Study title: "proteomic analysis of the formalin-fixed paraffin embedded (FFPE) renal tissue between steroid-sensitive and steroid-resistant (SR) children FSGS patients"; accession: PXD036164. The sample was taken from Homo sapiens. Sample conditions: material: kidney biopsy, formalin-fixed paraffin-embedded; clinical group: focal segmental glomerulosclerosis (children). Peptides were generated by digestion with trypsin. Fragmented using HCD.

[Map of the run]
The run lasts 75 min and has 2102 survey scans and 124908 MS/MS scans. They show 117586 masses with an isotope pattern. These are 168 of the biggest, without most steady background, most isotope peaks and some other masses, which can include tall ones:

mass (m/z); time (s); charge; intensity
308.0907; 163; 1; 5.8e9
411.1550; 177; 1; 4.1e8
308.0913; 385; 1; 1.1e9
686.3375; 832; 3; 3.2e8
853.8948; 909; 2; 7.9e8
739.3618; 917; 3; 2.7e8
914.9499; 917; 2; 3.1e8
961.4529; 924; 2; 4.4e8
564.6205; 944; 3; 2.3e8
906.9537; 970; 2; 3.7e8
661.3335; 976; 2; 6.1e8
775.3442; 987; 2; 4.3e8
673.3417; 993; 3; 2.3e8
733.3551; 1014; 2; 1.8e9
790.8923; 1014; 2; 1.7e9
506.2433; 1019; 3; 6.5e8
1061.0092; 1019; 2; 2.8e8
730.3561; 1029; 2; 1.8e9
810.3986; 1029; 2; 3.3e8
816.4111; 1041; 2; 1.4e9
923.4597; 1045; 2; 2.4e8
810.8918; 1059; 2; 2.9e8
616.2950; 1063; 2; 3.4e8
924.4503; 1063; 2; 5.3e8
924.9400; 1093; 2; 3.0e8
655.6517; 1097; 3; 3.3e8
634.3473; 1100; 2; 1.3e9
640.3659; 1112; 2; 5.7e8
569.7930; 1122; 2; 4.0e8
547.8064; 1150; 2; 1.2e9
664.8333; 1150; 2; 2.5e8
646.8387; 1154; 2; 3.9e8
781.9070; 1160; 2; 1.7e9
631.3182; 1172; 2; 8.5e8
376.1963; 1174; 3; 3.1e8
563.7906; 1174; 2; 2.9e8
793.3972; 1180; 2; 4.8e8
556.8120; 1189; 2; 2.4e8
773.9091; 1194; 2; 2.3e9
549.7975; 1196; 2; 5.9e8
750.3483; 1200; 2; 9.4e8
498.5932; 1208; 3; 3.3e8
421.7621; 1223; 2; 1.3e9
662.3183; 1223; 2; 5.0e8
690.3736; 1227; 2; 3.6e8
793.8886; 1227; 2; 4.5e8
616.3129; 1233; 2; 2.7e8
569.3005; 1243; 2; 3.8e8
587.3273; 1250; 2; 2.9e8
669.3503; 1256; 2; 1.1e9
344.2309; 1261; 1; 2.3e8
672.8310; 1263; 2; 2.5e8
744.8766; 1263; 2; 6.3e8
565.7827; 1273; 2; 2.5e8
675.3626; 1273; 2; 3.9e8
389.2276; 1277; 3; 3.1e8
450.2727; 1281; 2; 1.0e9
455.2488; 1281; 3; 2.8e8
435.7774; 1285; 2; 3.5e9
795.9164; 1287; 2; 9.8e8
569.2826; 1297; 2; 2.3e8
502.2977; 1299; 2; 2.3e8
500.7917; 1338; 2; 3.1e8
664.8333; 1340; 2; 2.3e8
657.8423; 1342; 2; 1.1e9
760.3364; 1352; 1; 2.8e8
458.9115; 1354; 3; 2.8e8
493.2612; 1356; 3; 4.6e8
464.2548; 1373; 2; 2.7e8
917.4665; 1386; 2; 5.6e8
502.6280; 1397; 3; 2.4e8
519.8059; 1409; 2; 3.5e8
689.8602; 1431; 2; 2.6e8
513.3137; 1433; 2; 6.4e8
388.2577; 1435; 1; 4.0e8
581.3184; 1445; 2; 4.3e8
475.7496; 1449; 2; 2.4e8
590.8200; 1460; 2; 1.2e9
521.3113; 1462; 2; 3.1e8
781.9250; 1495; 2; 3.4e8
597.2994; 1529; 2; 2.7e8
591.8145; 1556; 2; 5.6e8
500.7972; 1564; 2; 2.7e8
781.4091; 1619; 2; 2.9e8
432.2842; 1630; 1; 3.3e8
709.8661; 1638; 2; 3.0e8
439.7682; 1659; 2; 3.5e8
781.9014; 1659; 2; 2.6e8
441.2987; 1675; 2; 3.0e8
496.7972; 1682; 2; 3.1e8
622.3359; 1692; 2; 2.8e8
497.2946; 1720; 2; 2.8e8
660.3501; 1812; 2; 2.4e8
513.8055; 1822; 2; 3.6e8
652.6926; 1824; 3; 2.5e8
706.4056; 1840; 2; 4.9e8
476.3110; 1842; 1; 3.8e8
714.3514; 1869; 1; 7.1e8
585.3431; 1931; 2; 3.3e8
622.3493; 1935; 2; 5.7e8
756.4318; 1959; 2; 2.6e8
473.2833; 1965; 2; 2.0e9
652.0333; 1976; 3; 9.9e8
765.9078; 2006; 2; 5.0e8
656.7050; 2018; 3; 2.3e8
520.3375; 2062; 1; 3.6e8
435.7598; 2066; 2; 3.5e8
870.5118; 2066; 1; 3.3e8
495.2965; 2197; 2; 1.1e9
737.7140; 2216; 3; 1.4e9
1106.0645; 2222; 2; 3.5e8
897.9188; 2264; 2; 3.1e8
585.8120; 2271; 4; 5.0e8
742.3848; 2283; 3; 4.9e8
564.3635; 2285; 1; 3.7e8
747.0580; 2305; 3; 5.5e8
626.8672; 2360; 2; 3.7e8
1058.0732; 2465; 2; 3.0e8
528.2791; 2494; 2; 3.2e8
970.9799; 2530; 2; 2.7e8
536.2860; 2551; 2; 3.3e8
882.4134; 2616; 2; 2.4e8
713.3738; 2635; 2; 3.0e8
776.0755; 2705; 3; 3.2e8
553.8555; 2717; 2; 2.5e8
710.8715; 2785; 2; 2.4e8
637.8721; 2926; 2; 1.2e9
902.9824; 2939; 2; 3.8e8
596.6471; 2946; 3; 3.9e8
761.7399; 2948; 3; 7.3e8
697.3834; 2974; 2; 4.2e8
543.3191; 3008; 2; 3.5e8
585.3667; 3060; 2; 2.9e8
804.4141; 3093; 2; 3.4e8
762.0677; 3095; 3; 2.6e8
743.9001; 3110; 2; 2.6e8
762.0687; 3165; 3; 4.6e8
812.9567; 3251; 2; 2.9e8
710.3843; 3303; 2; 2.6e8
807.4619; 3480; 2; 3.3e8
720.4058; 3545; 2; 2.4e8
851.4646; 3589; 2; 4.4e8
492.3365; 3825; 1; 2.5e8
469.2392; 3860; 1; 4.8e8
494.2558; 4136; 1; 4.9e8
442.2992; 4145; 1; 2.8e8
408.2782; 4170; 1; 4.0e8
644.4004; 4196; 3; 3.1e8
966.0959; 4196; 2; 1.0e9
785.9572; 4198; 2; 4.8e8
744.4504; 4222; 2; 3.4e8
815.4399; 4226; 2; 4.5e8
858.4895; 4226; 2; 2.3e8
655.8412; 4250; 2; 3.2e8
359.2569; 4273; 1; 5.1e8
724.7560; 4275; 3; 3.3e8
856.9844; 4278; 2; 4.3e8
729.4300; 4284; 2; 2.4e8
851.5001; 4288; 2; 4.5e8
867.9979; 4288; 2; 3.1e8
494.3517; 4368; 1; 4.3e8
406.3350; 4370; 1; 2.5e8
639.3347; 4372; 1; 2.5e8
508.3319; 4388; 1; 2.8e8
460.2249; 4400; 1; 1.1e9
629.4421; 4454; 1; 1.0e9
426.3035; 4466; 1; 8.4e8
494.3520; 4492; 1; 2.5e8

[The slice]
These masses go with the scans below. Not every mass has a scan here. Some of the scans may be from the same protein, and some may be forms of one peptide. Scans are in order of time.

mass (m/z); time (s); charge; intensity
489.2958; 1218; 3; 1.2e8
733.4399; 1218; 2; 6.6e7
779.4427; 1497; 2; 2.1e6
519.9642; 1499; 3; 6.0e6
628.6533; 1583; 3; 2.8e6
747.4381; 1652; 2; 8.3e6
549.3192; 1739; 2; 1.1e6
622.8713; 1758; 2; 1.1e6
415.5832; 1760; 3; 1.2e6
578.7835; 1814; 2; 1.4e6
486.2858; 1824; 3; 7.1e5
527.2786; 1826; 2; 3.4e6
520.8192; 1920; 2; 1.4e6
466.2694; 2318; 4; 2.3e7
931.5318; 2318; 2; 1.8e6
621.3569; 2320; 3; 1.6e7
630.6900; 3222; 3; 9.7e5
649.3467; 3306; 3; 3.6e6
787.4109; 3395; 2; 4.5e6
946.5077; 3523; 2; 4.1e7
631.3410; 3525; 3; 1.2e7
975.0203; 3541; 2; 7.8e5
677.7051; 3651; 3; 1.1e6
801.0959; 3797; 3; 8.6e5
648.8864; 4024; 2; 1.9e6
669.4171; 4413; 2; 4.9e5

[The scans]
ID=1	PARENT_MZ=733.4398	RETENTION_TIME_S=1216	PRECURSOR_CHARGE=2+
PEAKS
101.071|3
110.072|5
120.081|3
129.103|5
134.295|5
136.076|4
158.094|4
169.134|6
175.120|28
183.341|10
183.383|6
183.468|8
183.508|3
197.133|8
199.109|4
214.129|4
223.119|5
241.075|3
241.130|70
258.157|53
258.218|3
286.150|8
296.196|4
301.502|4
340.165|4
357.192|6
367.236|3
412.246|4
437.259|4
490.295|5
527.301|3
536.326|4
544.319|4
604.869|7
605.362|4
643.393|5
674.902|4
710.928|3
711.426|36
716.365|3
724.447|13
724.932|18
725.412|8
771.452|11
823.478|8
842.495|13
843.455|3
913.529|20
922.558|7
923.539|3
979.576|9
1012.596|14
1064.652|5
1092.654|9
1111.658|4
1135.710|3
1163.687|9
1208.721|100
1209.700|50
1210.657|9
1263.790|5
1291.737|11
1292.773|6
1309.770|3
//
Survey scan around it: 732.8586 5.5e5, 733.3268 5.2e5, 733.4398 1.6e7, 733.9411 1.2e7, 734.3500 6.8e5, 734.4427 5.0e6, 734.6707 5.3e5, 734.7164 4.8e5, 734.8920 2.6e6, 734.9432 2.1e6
Proposed sequence: TRPVVAAGAVGLAQR (0.99)
Peak assignments:
y1: 175.120
y5: 544.319
y6: 643.393
y8: 771.452
y9: 842.495
y10: 913.529
y11: 1012.596
y12: 1111.658
y13: 1208.721
y13^2: 604.869
b2: 258.157
b9: 823.478
b9^2: 412.246
b10: 922.558
b11: 979.576
b11^2: 490.295
b12: 1092.654
b13: 1163.687
b14: 1291.737
y1-NH3: 158.094
y2-NH3: 286.150
y3-NH3: 357.192
y5-NH3: 527.301
b2-NH3: 241.130
b4-NH3: 437.259
b5-NH3: 536.326
prec-NH3^2: 724.932
int(PVV): 296.196
int(PVVA): 367.236
Imm-Q: 101.071

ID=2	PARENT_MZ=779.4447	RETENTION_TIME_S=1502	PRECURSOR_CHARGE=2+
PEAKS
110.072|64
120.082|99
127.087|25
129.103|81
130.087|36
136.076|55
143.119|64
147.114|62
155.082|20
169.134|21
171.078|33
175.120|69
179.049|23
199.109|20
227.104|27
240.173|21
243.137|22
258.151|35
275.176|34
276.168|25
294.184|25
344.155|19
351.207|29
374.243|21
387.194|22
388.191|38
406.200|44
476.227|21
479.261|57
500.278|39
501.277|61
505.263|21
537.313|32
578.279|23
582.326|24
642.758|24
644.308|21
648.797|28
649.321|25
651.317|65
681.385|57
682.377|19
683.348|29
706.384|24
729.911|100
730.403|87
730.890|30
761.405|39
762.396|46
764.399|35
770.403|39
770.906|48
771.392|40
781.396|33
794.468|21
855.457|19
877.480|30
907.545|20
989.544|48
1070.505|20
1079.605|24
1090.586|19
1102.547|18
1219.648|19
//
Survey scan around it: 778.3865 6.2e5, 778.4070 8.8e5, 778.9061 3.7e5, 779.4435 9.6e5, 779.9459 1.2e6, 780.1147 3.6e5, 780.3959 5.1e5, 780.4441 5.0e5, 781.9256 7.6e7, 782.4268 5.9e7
Proposed sequence: VPK(me)ENVLIGDGAGFK (0.85); else something else (0.15)
Peak assignments:
y1: 147.114
y2: 294.184
y3: 351.207
y5: 479.261
y7: 651.317
y8: 764.399
y9: 877.480
y11: 1090.586
y12: 1219.648
y14^2: 729.911
b5: 582.326
b6: 681.385
b7: 794.468
b8: 907.545
b10: 1079.605
b14^2: 706.384
y1-H2O: 129.103
y1-NH3: 130.087
a2: 169.134
Imm-F: 120.082

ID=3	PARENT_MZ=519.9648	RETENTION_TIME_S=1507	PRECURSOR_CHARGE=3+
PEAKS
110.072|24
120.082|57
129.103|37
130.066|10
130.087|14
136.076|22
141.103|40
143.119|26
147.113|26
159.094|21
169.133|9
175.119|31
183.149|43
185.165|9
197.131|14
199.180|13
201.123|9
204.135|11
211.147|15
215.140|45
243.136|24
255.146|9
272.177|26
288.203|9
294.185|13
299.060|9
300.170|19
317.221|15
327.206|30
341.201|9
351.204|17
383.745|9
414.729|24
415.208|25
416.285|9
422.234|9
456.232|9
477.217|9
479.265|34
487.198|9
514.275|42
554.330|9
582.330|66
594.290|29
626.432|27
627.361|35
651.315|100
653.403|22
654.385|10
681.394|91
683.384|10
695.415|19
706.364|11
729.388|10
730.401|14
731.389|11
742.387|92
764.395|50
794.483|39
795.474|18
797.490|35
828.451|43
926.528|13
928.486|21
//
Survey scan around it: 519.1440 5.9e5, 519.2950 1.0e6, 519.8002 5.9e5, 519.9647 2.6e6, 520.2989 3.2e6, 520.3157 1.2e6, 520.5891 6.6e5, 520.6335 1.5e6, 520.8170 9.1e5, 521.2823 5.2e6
The same neutral mass as scan 2, in a different charge state and at about the same time. The peaks in common include that scan's b6, b7, y1, y2, y3, y5, y7 and y8.
Proposed sequence: VPK(me)ENVLIGDGAGFK (0.65); else VPKE(me)NVLIGDGAGFK (0.20); else something else (0.15)
Same sequence; the site is what is uncertain.
Peak assignments, taking the likeliest candidate:
y1: 147.113
y2: 294.185
y3: 351.204
y4: 422.234
y5: 479.265
y6: 594.290
y7: 651.315
y8: 764.395
b2: 197.131
b5: 582.330
b6: 681.394
b6^2: 341.201
b7: 794.483
y1-H2O: 129.103
y1-NH3: 130.087
a2: 169.133
a5: 554.330
a6: 653.403
prec-NH3^3: 514.275
int(NVL): 327.206
int(PK(me)ENVL): 695.415
Imm-F: 120.082

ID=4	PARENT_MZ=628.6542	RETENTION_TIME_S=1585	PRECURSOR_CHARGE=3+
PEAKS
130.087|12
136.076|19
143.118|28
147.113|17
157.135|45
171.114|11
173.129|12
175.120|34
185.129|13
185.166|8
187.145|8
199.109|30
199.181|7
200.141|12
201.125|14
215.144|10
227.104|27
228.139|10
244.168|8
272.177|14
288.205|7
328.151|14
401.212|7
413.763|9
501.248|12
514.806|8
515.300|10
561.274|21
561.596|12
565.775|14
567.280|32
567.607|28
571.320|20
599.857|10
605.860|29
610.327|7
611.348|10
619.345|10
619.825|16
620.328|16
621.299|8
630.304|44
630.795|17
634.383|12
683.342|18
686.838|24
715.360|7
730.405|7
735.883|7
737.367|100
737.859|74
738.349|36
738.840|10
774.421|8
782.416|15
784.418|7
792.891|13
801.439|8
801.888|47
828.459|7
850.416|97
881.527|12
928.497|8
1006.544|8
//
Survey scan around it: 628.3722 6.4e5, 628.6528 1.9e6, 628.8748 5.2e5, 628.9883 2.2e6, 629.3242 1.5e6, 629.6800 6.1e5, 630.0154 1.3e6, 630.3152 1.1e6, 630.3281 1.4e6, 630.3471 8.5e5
Proposed sequence: ALPETIEEAENMQRPR (0.99)
Peak assignments:
y1: 175.120
y2: 272.177
y6^2: 401.212
y8^2: 501.248
y9^2: 565.775
y10^2: 630.304
y11^2: 686.838
y12^2: 737.367
y13^2: 801.888
y14^2: 850.416
y14^3: 567.280
b2: 185.129
y10-H2O^2: 621.299
y13-H2O^2: 792.891
a2: 157.135
int(PET): 328.151

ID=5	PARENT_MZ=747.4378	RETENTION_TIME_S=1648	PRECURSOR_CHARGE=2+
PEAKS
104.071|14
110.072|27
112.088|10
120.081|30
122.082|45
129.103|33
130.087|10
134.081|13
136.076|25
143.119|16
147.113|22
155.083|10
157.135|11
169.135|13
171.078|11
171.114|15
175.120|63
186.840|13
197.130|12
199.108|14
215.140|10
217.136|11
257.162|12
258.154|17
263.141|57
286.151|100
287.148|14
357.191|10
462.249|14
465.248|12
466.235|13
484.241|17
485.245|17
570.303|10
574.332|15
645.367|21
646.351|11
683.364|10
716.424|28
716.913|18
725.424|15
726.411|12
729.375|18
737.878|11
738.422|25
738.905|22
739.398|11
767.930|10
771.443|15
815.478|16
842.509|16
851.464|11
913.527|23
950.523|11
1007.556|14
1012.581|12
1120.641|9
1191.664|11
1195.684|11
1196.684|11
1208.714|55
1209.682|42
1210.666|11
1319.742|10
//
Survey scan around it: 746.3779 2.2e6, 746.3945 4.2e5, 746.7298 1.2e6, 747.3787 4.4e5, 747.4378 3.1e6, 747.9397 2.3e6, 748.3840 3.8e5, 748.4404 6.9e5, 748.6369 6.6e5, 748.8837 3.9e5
Proposed sequence: (fo)-TRPVVAAGAVGLAQR (0.35); else T(fo)RPVVAAGAVGLAQR (0.15); else something else (0.50)
Same sequence; the site is what is uncertain.
Peak assignments, taking the likeliest candidate:
y1: 175.120
y8: 771.443
y10: 913.527
y11: 1012.581
y13: 1208.714
b2: 286.151
b9: 851.464
b10: 950.523
b11: 1007.556
b12: 1120.641
b13: 1191.664
b14: 1319.742
y3-NH3: 357.191
b4-NH3: 465.248
a2: 258.154
prec-H2O^2: 738.422
prec-NH3^2: 738.905

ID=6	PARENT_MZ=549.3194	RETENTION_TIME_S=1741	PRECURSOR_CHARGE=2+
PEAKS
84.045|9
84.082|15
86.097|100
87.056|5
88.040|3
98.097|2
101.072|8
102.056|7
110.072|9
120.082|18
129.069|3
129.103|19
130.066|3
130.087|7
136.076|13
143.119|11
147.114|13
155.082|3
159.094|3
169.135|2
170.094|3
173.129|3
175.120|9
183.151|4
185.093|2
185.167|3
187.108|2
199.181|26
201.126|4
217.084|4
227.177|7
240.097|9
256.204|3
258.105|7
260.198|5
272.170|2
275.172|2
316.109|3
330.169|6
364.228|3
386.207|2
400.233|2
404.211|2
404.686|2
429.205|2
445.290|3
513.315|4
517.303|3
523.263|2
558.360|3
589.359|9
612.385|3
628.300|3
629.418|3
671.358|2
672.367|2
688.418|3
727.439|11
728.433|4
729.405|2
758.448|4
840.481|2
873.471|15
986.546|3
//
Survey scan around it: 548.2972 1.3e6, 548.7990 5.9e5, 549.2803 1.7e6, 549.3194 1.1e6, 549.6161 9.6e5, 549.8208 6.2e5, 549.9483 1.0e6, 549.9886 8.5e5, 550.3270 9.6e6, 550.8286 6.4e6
Proposed sequence: EQIPLLEQK (0.99)
Peak assignments:
y1: 147.114
y2: 275.172
y3: 404.211
y4: 517.303
y6: 727.439
y6^2: 364.228
b2: 258.105
y1-H2O: 129.103
y1-NH3: 130.087
y3-H2O: 386.207
y5-H2O: 612.385
b2-H2O: 240.097
a1: 102.056
Imm-E-H2O: 84.045
Imm-K-NH3: 84.082
Imm-L/I: 86.097
Imm-Q: 101.072

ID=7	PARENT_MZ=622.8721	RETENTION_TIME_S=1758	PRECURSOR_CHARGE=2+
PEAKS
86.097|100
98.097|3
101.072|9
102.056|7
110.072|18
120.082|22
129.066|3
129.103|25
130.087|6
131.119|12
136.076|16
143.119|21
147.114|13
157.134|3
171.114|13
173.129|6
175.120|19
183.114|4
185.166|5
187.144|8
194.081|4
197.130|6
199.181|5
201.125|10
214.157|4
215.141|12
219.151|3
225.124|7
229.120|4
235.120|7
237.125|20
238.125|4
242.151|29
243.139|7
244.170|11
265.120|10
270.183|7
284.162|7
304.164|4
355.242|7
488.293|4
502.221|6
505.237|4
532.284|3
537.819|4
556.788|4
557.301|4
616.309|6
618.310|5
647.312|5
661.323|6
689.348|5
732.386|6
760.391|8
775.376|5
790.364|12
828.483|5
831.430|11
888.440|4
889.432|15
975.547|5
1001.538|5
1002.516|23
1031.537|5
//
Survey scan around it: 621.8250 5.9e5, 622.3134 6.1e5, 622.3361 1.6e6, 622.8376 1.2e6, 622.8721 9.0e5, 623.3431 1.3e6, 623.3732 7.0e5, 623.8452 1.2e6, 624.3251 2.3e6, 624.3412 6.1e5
Proposed sequence: GIVFEDVK(me)VPK (0.85); else something else (0.15)
Peak assignments:
y1: 147.114
y2: 244.170
y7: 828.483
y8: 975.547
y9^2: 537.819
b2: 171.114
b3: 270.183
b6: 661.323
b7: 760.391
y1-H2O: 129.103
y1-NH3: 130.087
a2: 143.119
Imm-L/I: 86.097
Imm-E: 102.056
Imm-F: 120.082

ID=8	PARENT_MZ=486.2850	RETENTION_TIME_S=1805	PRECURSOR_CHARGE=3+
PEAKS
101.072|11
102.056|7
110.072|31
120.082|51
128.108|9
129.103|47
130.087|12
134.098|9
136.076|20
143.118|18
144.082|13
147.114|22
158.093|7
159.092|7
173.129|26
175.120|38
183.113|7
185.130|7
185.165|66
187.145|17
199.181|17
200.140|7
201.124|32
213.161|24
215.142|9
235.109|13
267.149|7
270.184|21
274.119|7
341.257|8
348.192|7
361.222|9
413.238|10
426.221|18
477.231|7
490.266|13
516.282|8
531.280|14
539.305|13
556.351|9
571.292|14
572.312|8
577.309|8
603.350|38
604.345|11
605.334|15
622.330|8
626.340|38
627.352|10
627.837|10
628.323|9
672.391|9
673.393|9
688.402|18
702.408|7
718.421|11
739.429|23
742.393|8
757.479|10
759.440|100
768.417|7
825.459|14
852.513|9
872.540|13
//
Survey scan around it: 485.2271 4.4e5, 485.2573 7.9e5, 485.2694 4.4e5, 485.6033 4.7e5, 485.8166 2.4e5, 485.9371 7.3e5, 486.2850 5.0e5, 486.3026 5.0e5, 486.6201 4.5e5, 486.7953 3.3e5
Proposed sequence: KESFLLLSLHNR (0.99)
Peak assignments:
y1: 175.120
y3: 426.221
y4: 539.305
y5: 626.340
y6: 739.429
y7: 852.513
b5: 605.334
b6: 718.421
y1-NH3: 158.093
int(SFL): 348.192
Imm-E: 102.056
Imm-H: 110.072
Imm-F: 120.082
Likely also present: VLGVLEVSR, charge 2, m/z 486.30; its peaks: b2 213.161, b3 270.184, y3 361.222, y4 490.266, y5 603.350, y7 759.440

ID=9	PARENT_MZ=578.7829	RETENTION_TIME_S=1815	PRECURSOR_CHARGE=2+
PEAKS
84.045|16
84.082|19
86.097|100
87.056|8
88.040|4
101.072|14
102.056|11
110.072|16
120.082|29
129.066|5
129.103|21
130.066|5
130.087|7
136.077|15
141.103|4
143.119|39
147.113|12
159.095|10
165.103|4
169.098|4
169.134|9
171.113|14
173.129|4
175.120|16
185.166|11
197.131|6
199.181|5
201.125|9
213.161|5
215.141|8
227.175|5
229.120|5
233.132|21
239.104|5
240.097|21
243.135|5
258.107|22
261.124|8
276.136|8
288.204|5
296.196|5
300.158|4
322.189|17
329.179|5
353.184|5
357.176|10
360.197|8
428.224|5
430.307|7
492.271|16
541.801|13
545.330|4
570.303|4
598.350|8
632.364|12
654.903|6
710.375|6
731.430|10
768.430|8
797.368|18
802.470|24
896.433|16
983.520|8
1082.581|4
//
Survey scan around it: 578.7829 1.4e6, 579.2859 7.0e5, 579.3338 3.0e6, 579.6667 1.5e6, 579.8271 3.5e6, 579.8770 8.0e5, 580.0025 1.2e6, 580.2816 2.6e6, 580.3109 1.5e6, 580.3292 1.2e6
Proposed sequence: M(ox)LVSC(cam)IDFR (0.98)
Peak assignments:
y1: 175.120
y2: 322.189
y6: 797.368
y7: 896.433
b3: 360.197
b2-CH4SO: 197.131
b3-CH4SO: 296.196
a2: 233.132
Imm-L/I: 86.097
Imm-D: 88.040
Imm-F: 120.082

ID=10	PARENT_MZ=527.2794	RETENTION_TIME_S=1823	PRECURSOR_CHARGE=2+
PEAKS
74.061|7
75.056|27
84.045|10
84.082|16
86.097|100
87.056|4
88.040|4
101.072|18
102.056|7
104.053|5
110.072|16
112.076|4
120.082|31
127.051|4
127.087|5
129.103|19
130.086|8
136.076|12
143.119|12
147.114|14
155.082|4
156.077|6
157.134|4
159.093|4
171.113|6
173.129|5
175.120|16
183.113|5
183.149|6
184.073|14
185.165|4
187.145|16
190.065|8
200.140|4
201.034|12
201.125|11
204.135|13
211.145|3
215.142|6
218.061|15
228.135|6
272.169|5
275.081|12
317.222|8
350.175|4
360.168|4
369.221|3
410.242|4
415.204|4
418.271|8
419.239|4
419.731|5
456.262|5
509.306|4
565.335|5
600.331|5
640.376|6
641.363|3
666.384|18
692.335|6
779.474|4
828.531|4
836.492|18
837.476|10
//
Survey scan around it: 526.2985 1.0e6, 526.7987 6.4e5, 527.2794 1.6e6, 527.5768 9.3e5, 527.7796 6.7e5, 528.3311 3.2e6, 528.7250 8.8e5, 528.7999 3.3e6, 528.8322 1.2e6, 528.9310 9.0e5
Proposed sequence: GC(cam)GITFTLGK (0.99)
Peak assignments:
y1: 147.114
y2: 204.135
y3: 317.222
y4: 418.271
y5: 565.335
y6: 666.384
y7: 779.474
y8: 836.492
b2: 218.061
b3: 275.081
y1-H2O: 129.103
y1-NH3: 130.086
y8-NH3^2: 410.242
a2: 190.065
int(GI-CO): 143.119
int(GI): 171.113
int(IT-CO): 187.145
int(IT): 215.142
int(TFT): 350.175
Imm-T: 74.061
Imm-K-NH3: 84.082
Imm-L/I: 86.097
Imm-F: 120.082

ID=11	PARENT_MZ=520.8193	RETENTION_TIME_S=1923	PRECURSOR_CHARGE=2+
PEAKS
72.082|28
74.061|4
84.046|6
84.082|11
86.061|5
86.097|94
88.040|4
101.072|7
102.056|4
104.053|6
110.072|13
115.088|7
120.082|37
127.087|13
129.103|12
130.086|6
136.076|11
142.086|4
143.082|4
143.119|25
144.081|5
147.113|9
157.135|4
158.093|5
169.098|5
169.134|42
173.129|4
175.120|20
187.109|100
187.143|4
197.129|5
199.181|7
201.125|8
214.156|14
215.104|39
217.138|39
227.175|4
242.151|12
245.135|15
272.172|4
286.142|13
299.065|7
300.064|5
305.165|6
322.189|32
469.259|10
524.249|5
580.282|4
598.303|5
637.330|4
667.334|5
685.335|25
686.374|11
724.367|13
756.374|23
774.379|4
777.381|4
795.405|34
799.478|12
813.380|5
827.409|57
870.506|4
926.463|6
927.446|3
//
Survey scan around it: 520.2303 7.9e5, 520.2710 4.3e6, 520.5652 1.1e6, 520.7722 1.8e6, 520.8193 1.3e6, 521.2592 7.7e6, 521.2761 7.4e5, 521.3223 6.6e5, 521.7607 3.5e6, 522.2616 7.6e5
Proposed sequence: none found

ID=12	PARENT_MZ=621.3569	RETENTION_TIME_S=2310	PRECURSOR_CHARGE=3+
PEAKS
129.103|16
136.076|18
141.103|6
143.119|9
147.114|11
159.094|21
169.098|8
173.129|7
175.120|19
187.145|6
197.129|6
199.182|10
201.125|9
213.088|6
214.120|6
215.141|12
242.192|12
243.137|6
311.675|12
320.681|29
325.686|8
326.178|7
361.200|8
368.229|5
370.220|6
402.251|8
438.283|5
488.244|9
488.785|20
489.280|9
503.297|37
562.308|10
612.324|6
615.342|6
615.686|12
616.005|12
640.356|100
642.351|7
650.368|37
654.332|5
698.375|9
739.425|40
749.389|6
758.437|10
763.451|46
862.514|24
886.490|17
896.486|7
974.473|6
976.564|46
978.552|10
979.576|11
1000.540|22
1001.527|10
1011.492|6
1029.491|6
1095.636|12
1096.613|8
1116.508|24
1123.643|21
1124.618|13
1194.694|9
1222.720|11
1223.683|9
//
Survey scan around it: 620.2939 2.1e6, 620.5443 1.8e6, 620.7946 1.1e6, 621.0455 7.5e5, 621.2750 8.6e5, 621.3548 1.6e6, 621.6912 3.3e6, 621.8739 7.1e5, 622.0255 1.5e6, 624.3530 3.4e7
Proposed sequence: APIRPDIVNFVHTNLR (0.99)
Peak assignments:
y1: 175.120
y3: 402.251
y4: 503.297
y5: 640.356
y5^2: 320.681
y6: 739.425
y6^2: 370.220
y7: 886.490
y8: 1000.540
b2: 169.098
b4: 438.283
b6: 650.368
b6^2: 325.686
b7: 763.451
b8: 862.514
b9: 976.564
b9^2: 488.785
b10: 1123.643
b11: 1222.720
y5-H2O^2: 311.675
y10-H2O: 1194.694
a2: 141.103
a10: 1095.636
prec-H2O^3: 615.342
prec-NH3^3: 615.686
int(PD): 213.088
int(VN): 214.120

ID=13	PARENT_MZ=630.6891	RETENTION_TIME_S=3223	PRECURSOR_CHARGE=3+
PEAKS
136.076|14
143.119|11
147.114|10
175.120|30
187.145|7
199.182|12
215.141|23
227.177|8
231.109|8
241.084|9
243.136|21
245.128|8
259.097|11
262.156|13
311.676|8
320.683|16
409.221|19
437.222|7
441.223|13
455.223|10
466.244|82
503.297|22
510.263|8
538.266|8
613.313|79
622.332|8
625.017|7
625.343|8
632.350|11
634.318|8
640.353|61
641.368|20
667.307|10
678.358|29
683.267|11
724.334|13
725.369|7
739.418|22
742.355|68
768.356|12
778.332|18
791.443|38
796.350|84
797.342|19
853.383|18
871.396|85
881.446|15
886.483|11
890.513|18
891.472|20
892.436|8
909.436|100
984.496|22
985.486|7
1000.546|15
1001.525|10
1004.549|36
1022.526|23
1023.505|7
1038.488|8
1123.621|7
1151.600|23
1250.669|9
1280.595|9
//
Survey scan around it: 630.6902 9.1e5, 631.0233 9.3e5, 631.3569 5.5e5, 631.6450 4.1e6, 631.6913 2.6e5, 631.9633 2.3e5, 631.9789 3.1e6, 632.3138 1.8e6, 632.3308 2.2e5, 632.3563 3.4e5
Compared with scan 12, the neutral mass is about 28.00 Da heavier. The peaks in common include that scan's y1, y4, y5, y5^2, y6, y7 and y8. Moved by the same mass: that scan's b6 to 678.358, b7 to 791.443, b8 to 890.513, b9 to 1004.549.
Proposed sequence: (fo)-APIRPDIVNFVHTNLR (0.60); else something else (0.40)
Peak assignments:
y1: 175.120
y4: 503.297
y5: 640.353
y5^2: 320.683
y6: 739.418
y7: 886.483
y8: 1000.546
b6: 678.358
b7: 791.443
b8: 890.513
b9: 1004.549
b10: 1151.600
b11: 1250.669
y5-H2O: 622.332
y5-H2O^2: 311.676
a10: 1123.621
prec-NH3^3: 625.017
int(HTNL): 466.244

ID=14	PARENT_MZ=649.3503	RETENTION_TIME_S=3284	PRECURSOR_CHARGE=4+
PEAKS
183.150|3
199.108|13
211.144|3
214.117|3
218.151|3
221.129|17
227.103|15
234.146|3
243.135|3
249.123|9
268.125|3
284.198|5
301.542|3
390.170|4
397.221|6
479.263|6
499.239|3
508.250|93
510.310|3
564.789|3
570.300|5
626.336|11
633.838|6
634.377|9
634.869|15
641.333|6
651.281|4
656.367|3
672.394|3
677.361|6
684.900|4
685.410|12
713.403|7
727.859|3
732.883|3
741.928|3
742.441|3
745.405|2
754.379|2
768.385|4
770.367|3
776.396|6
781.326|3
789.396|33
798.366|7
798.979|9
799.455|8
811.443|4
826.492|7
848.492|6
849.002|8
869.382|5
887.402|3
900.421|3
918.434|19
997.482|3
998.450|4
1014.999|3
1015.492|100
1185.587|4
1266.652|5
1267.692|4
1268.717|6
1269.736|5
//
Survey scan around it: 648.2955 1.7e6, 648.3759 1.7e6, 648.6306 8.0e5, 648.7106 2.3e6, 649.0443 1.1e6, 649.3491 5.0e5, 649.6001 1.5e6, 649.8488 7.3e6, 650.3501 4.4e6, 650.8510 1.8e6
Proposed sequence: FKPLWIEEPTSPDDILGHATISK (0.90)
Peak assignments:
y2: 234.146
y6: 656.367
y7: 713.403
y8: 826.492
y12: 1266.652
y12^2: 633.838
y13^2: 677.361
y15^2: 776.396
b5: 672.394
Likely also present: LGIPEYFNFAK, charge 2, m/z 649.85; its peaks: y2 218.151, b3 284.198, y4 479.263, y5 626.336, y6 789.396, y7 918.434, y8 1015.492

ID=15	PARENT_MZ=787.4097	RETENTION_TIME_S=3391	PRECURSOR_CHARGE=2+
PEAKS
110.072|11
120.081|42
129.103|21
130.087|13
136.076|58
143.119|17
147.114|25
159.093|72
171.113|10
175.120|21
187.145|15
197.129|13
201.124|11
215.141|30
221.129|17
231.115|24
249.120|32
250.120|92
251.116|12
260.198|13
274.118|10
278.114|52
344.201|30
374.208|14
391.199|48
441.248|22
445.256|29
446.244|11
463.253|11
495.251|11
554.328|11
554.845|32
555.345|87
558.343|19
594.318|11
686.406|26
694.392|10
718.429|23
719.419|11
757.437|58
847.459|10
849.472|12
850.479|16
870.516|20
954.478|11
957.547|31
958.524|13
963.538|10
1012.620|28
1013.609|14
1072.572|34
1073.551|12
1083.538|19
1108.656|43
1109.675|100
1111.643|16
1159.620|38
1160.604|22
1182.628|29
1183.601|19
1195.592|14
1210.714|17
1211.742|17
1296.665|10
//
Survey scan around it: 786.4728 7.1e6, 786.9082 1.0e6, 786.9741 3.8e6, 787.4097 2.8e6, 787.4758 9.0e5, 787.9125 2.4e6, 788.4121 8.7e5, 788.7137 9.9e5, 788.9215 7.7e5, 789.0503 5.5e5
Proposed sequence: LDWSDSLAQLAQAR (0.99)
Peak assignments:
y1: 175.120
y3: 374.208
y4: 445.256
y5: 558.343
y6: 686.406
y7: 757.437
y8: 870.516
y9: 957.547
y10: 1072.572
y11: 1159.620
a2: 201.124
int(QLAQ): 441.248
Imm-W: 159.093

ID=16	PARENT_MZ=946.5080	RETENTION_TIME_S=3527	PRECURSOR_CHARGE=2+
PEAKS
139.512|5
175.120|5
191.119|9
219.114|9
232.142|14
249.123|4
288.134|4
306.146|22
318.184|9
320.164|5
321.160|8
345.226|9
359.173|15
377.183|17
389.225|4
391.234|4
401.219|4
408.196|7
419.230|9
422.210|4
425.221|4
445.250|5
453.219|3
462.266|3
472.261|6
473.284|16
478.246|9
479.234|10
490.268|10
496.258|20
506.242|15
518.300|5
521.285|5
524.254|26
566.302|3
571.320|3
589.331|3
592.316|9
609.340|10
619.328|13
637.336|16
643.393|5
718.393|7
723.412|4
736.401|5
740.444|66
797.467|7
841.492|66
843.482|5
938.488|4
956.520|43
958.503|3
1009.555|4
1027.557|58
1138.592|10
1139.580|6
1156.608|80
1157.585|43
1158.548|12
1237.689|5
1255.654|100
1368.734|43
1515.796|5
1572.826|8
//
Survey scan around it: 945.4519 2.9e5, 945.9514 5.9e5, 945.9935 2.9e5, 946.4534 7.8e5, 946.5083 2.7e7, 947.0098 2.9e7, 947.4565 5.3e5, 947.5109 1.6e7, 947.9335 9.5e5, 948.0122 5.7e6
Proposed sequence: AFTGFIVEADTPGIQIGR (0.99)
Peak assignments:
y1: 175.120
y2: 232.142
y3: 345.226
y4: 473.284
y6: 643.393
y7: 740.444
y8: 841.492
y9: 956.520
y10: 1027.557
y11: 1156.608
b2: 219.114
b3: 320.164
b4: 377.183
b5: 524.254
b6: 637.336
b7: 736.401
y7-NH3: 723.412
y10-H2O: 1009.555
y11-H2O: 1138.592
y11-NH3: 1139.580
b4-H2O: 359.173
b5-H2O: 506.242
b6-H2O: 619.328
b7-H2O: 718.393
a2: 191.119
a5: 496.258
a6: 609.340
int(FT): 249.123
int(FTG-H2O): 288.134
int(FTG): 306.146
int(GFI): 318.184
int(TGFI): 419.230
int(FTGF): 453.219

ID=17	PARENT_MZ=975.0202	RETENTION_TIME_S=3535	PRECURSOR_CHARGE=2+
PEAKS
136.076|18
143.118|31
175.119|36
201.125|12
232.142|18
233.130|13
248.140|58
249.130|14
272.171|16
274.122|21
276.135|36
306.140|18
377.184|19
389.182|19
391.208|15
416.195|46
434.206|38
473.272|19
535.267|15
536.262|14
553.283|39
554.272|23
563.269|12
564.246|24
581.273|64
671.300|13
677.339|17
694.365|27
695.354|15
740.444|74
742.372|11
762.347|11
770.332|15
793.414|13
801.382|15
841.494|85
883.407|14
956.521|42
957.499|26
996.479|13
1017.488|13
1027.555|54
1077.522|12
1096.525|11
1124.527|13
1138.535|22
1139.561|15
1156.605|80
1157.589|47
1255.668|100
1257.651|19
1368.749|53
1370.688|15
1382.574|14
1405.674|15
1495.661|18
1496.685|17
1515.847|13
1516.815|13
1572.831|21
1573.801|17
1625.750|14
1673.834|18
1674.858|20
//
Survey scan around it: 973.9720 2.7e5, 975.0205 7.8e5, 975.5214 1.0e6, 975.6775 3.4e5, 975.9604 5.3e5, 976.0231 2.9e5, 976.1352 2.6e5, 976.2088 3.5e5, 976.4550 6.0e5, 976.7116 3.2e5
Against scan 16, this peptide measures about 57.02 Da heavier. Recurring here: that scan's y1, y2, y7, y8, y9, y10 and y11. Moved by the same mass: that scan's b2 to 276.135, b3 to 377.184, b4 to 434.206, b5 to 581.273, b6 to 694.365.
Proposed sequence: (cam)-AFTGFIVEADTPGIQIGR (0.60); else something else (0.40)
Peak assignments:
y1: 175.119
y2: 232.142
y7: 740.444
y8: 841.494
y9: 956.521
y10: 1027.555
y11: 1156.605
y12: 1255.668
y13: 1368.749
y15: 1572.831
b2: 276.135
b3: 377.184
b4: 434.206
b5: 581.273
b6: 694.365
b7: 793.414
y11-NH3: 1139.561
b4-H2O: 416.195
b5-H2O: 563.269
a2: 248.140

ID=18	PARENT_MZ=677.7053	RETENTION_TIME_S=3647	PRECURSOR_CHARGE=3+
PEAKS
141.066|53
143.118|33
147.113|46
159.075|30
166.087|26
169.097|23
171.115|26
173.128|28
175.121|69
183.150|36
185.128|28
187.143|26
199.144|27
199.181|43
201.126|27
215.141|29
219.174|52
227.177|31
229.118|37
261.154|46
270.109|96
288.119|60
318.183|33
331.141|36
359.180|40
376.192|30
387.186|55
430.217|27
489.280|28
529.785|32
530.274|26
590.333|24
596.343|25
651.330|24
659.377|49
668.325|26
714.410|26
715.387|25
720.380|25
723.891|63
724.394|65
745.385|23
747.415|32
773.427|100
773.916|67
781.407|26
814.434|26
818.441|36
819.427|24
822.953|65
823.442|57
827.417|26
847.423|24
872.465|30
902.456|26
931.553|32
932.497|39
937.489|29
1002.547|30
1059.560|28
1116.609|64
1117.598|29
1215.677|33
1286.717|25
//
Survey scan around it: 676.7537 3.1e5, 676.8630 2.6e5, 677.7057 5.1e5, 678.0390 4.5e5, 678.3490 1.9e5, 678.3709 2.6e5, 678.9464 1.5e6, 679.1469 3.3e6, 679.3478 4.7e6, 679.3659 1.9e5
Proposed sequence: GTEVVVC(cam)AVNALAHHVLNK (0.99)
Peak assignments:
y1: 147.113
y2: 261.154
y6: 747.415
y8: 931.553
y10: 1116.609
y11: 1215.677
y12: 1286.717
y13^2: 723.891
y14^2: 773.427
y15^2: 822.953
b2: 159.075
b3: 288.119
b4: 387.186
y15-NH3^2: 814.434
b2-H2O: 141.066
b3-H2O: 270.109
int(VC(cam)A): 331.141
y13^2 iso1: 724.394

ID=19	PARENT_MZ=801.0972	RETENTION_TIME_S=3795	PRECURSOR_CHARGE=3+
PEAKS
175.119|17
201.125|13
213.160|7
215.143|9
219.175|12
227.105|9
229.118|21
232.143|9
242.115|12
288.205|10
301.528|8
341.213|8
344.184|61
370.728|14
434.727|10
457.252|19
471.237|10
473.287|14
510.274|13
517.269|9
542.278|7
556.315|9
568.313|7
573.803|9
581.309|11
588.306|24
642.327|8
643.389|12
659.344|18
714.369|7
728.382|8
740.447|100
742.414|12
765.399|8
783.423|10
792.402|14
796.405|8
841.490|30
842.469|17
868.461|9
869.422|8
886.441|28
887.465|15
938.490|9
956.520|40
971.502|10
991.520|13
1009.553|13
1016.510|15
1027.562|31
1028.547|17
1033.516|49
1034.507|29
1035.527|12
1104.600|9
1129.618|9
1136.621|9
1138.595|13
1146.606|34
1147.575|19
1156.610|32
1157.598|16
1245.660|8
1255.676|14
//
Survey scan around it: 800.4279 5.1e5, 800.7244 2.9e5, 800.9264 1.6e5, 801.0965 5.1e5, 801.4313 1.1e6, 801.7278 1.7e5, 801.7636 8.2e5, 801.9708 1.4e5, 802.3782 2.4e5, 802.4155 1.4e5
Against scan 16, the neutral mass is about 509.27 Da heavier. The peaks in common include that scan's y2, y4, y6, y7, y8, y9, y10 and y11. Shifted by that mass: that scan's b2 to 728.382 (b7 here), b4 to 886.441 (b9 here), b5 to 1033.516 (b10 here), b6 to 1146.606 (b11 here), b7 to 1245.660 (b12 here).
Proposed sequence: (fo)-APANKAFTGFIVEADTPGIQIGR (0.80); else APANK(fo)AFTGFIVEADTPGIQIGR (0.05); else something else (0.15)
Same sequence; the site is what is uncertain.
Peak assignments, taking the likeliest candidate:
y1: 175.119
y2: 232.143
y4: 473.287
y6: 643.389
y7: 740.447
y7^2: 370.728
y8: 841.490
y9: 956.520
y10: 1027.562
y11: 1156.610
y12: 1255.676
b5: 510.274
b6: 581.309
b7: 728.382
b9: 886.441
b10: 1033.516
b10^2: 517.269
b11: 1146.606
b11^2: 573.803
b12: 1245.660
y10-H2O: 1009.553
y11-H2O: 1138.595
b9-NH3: 869.422
b9-H2O^2: 434.727
b10-NH3: 1016.510
b14-H2O^2: 714.369
int(VE-CO): 201.125
int(IV): 213.160
int(VE): 229.118

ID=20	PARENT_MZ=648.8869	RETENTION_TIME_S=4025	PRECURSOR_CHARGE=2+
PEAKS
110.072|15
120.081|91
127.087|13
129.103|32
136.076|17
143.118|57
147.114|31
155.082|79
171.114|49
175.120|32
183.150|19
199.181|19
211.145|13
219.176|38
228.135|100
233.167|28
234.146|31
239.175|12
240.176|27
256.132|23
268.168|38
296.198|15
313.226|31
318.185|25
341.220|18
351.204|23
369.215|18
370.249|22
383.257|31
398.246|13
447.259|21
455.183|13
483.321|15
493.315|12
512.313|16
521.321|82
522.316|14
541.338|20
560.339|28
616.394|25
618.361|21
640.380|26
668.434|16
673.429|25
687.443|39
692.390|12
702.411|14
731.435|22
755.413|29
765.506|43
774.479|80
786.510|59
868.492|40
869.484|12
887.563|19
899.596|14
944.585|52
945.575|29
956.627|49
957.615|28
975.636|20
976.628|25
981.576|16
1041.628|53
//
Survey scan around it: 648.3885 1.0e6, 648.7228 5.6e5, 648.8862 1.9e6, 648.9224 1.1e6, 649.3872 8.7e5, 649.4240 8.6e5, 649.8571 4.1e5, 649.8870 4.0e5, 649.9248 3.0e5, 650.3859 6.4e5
Proposed sequence: (fo)-NIPGITLLNVSK (0.80); else something else (0.20)
Peak assignments:
y1: 147.114
y2: 234.146
y4: 447.259
y5: 560.339
y6: 673.429
y7: 774.479
y8: 887.563
y9: 944.585
y10: 1041.628
y10^2: 521.321
b2: 256.132
y1-H2O: 129.103
y10-H2O^2: 512.313
a2: 228.135
int(IPG): 268.168
int(LLN): 341.220
int(PGIT): 369.215

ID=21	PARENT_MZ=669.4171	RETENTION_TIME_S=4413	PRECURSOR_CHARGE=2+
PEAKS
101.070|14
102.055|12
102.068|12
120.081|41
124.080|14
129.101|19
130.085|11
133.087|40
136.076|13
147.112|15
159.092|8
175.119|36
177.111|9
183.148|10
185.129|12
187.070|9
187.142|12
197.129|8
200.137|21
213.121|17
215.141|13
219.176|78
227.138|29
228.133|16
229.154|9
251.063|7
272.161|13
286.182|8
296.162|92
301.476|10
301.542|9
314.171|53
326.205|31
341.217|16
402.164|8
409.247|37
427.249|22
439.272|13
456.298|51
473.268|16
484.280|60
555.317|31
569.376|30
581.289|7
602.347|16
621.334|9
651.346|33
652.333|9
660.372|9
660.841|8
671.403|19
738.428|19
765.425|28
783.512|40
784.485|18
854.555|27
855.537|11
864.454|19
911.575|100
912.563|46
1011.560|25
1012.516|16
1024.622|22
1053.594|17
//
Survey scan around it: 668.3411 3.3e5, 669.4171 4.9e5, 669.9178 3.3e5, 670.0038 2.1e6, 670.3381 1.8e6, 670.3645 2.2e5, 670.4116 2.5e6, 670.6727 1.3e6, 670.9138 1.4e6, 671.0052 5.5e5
Proposed sequence: (fo)-ALTLGALTLPLAR (0.90)
Peak assignments:
y1: 175.119
y4: 456.298
y5: 569.376
y7: 783.512
y8: 854.555
y9: 911.575
b2: 213.121
b3: 314.171
b4: 427.249
b5: 484.280
b6: 555.317
y4-NH3: 439.272
b3-H2O: 296.162
b4-H2O: 409.247
a2: 185.129
int(LT-H2O): 197.129
int(LT): 215.141
int(TLG): 272.161

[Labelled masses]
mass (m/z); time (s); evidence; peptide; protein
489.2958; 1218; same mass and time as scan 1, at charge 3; TRPVVAAGAVGLAQR; ACADM
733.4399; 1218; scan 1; TRPVVAAGAVGLAQR; ACADM
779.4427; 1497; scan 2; VPK(me)ENVLIGDGAGFK; ACADM
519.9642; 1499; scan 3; VPK(me)ENVLIGDGAGFK (site uncertain); ACADM
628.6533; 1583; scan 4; ALPETIEEAENMQRPR; SLC22A2
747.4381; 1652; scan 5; (fo)-TRPVVAAGAVGLAQR (only a guess); ACADM, if the peptide is right
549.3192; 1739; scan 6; EQIPLLEQK; MMAA
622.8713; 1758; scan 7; GIVFEDVK(me)VPK; ACADM
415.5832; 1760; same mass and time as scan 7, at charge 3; GIVFEDVK(me)VPK; ACADM
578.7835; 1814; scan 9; M(ox)LVSC(cam)IDFR; ENOSF1
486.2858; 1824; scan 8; KESFLLLSLHNR; CLEC18A (or a close relative)
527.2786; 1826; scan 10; GC(cam)GITFTLGK; ENOSF1
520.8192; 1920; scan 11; unassigned; -
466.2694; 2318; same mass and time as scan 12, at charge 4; APIRPDIVNFVHTNLR; RPL4
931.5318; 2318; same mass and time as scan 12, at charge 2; APIRPDIVNFVHTNLR; RPL4
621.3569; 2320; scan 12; APIRPDIVNFVHTNLR; RPL4
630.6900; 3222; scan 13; (fo)-APIRPDIVNFVHTNLR (uncertain); RPL4, if the peptide is right
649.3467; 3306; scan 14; FKPLWIEEPTSPDDILGHATISK; ENOSF1
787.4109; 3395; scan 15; LDWSDSLAQLAQAR; CLEC18A (or a close relative)
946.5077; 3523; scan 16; AFTGFIVEADTPGIQIGR; ACADM
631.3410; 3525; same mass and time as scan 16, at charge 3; AFTGFIVEADTPGIQIGR; ACADM
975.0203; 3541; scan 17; (cam)-AFTGFIVEADTPGIQIGR (uncertain); ACADM, if the peptide is right
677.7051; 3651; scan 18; GTEVVVC(cam)AVNALAHHVLNK; ENOSF1
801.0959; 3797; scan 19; (fo)-APANKAFTGFIVEADTPGIQIGR (site uncertain); ACADM
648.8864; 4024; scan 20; (fo)-NIPGITLLNVSK (uncertain); RPL4, if the peptide is right
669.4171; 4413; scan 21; (fo)-ALTLGALTLPLAR; ESYT1

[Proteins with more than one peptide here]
- Scans 1, 2, 3, 7, 16 and 19: 5 peptides of Medium-chain specific acyl-CoA dehydrogenase, mitochondrial (ACADM, P11310). These scans cover residues 213-235, 249-271 and 280-294 of its 421 residues. Scans 5 and 17 may belong here too.
- Scans 8 and 15: 2 peptides of C-type lectin domain family 18 member A (CLEC18A, A5D8T8). These scans cover residues 46-57 and 72-85 of its 446 residues. Each could also come from a close relative.
- Scans 9, 10, 14 and 18: 4 peptides of Mitochondrial enolase superfamily member 1 (ENOSF1, Q7L5Y1). These scans cover residues 51-79, 145-153 and 270-292 of its 443 residues.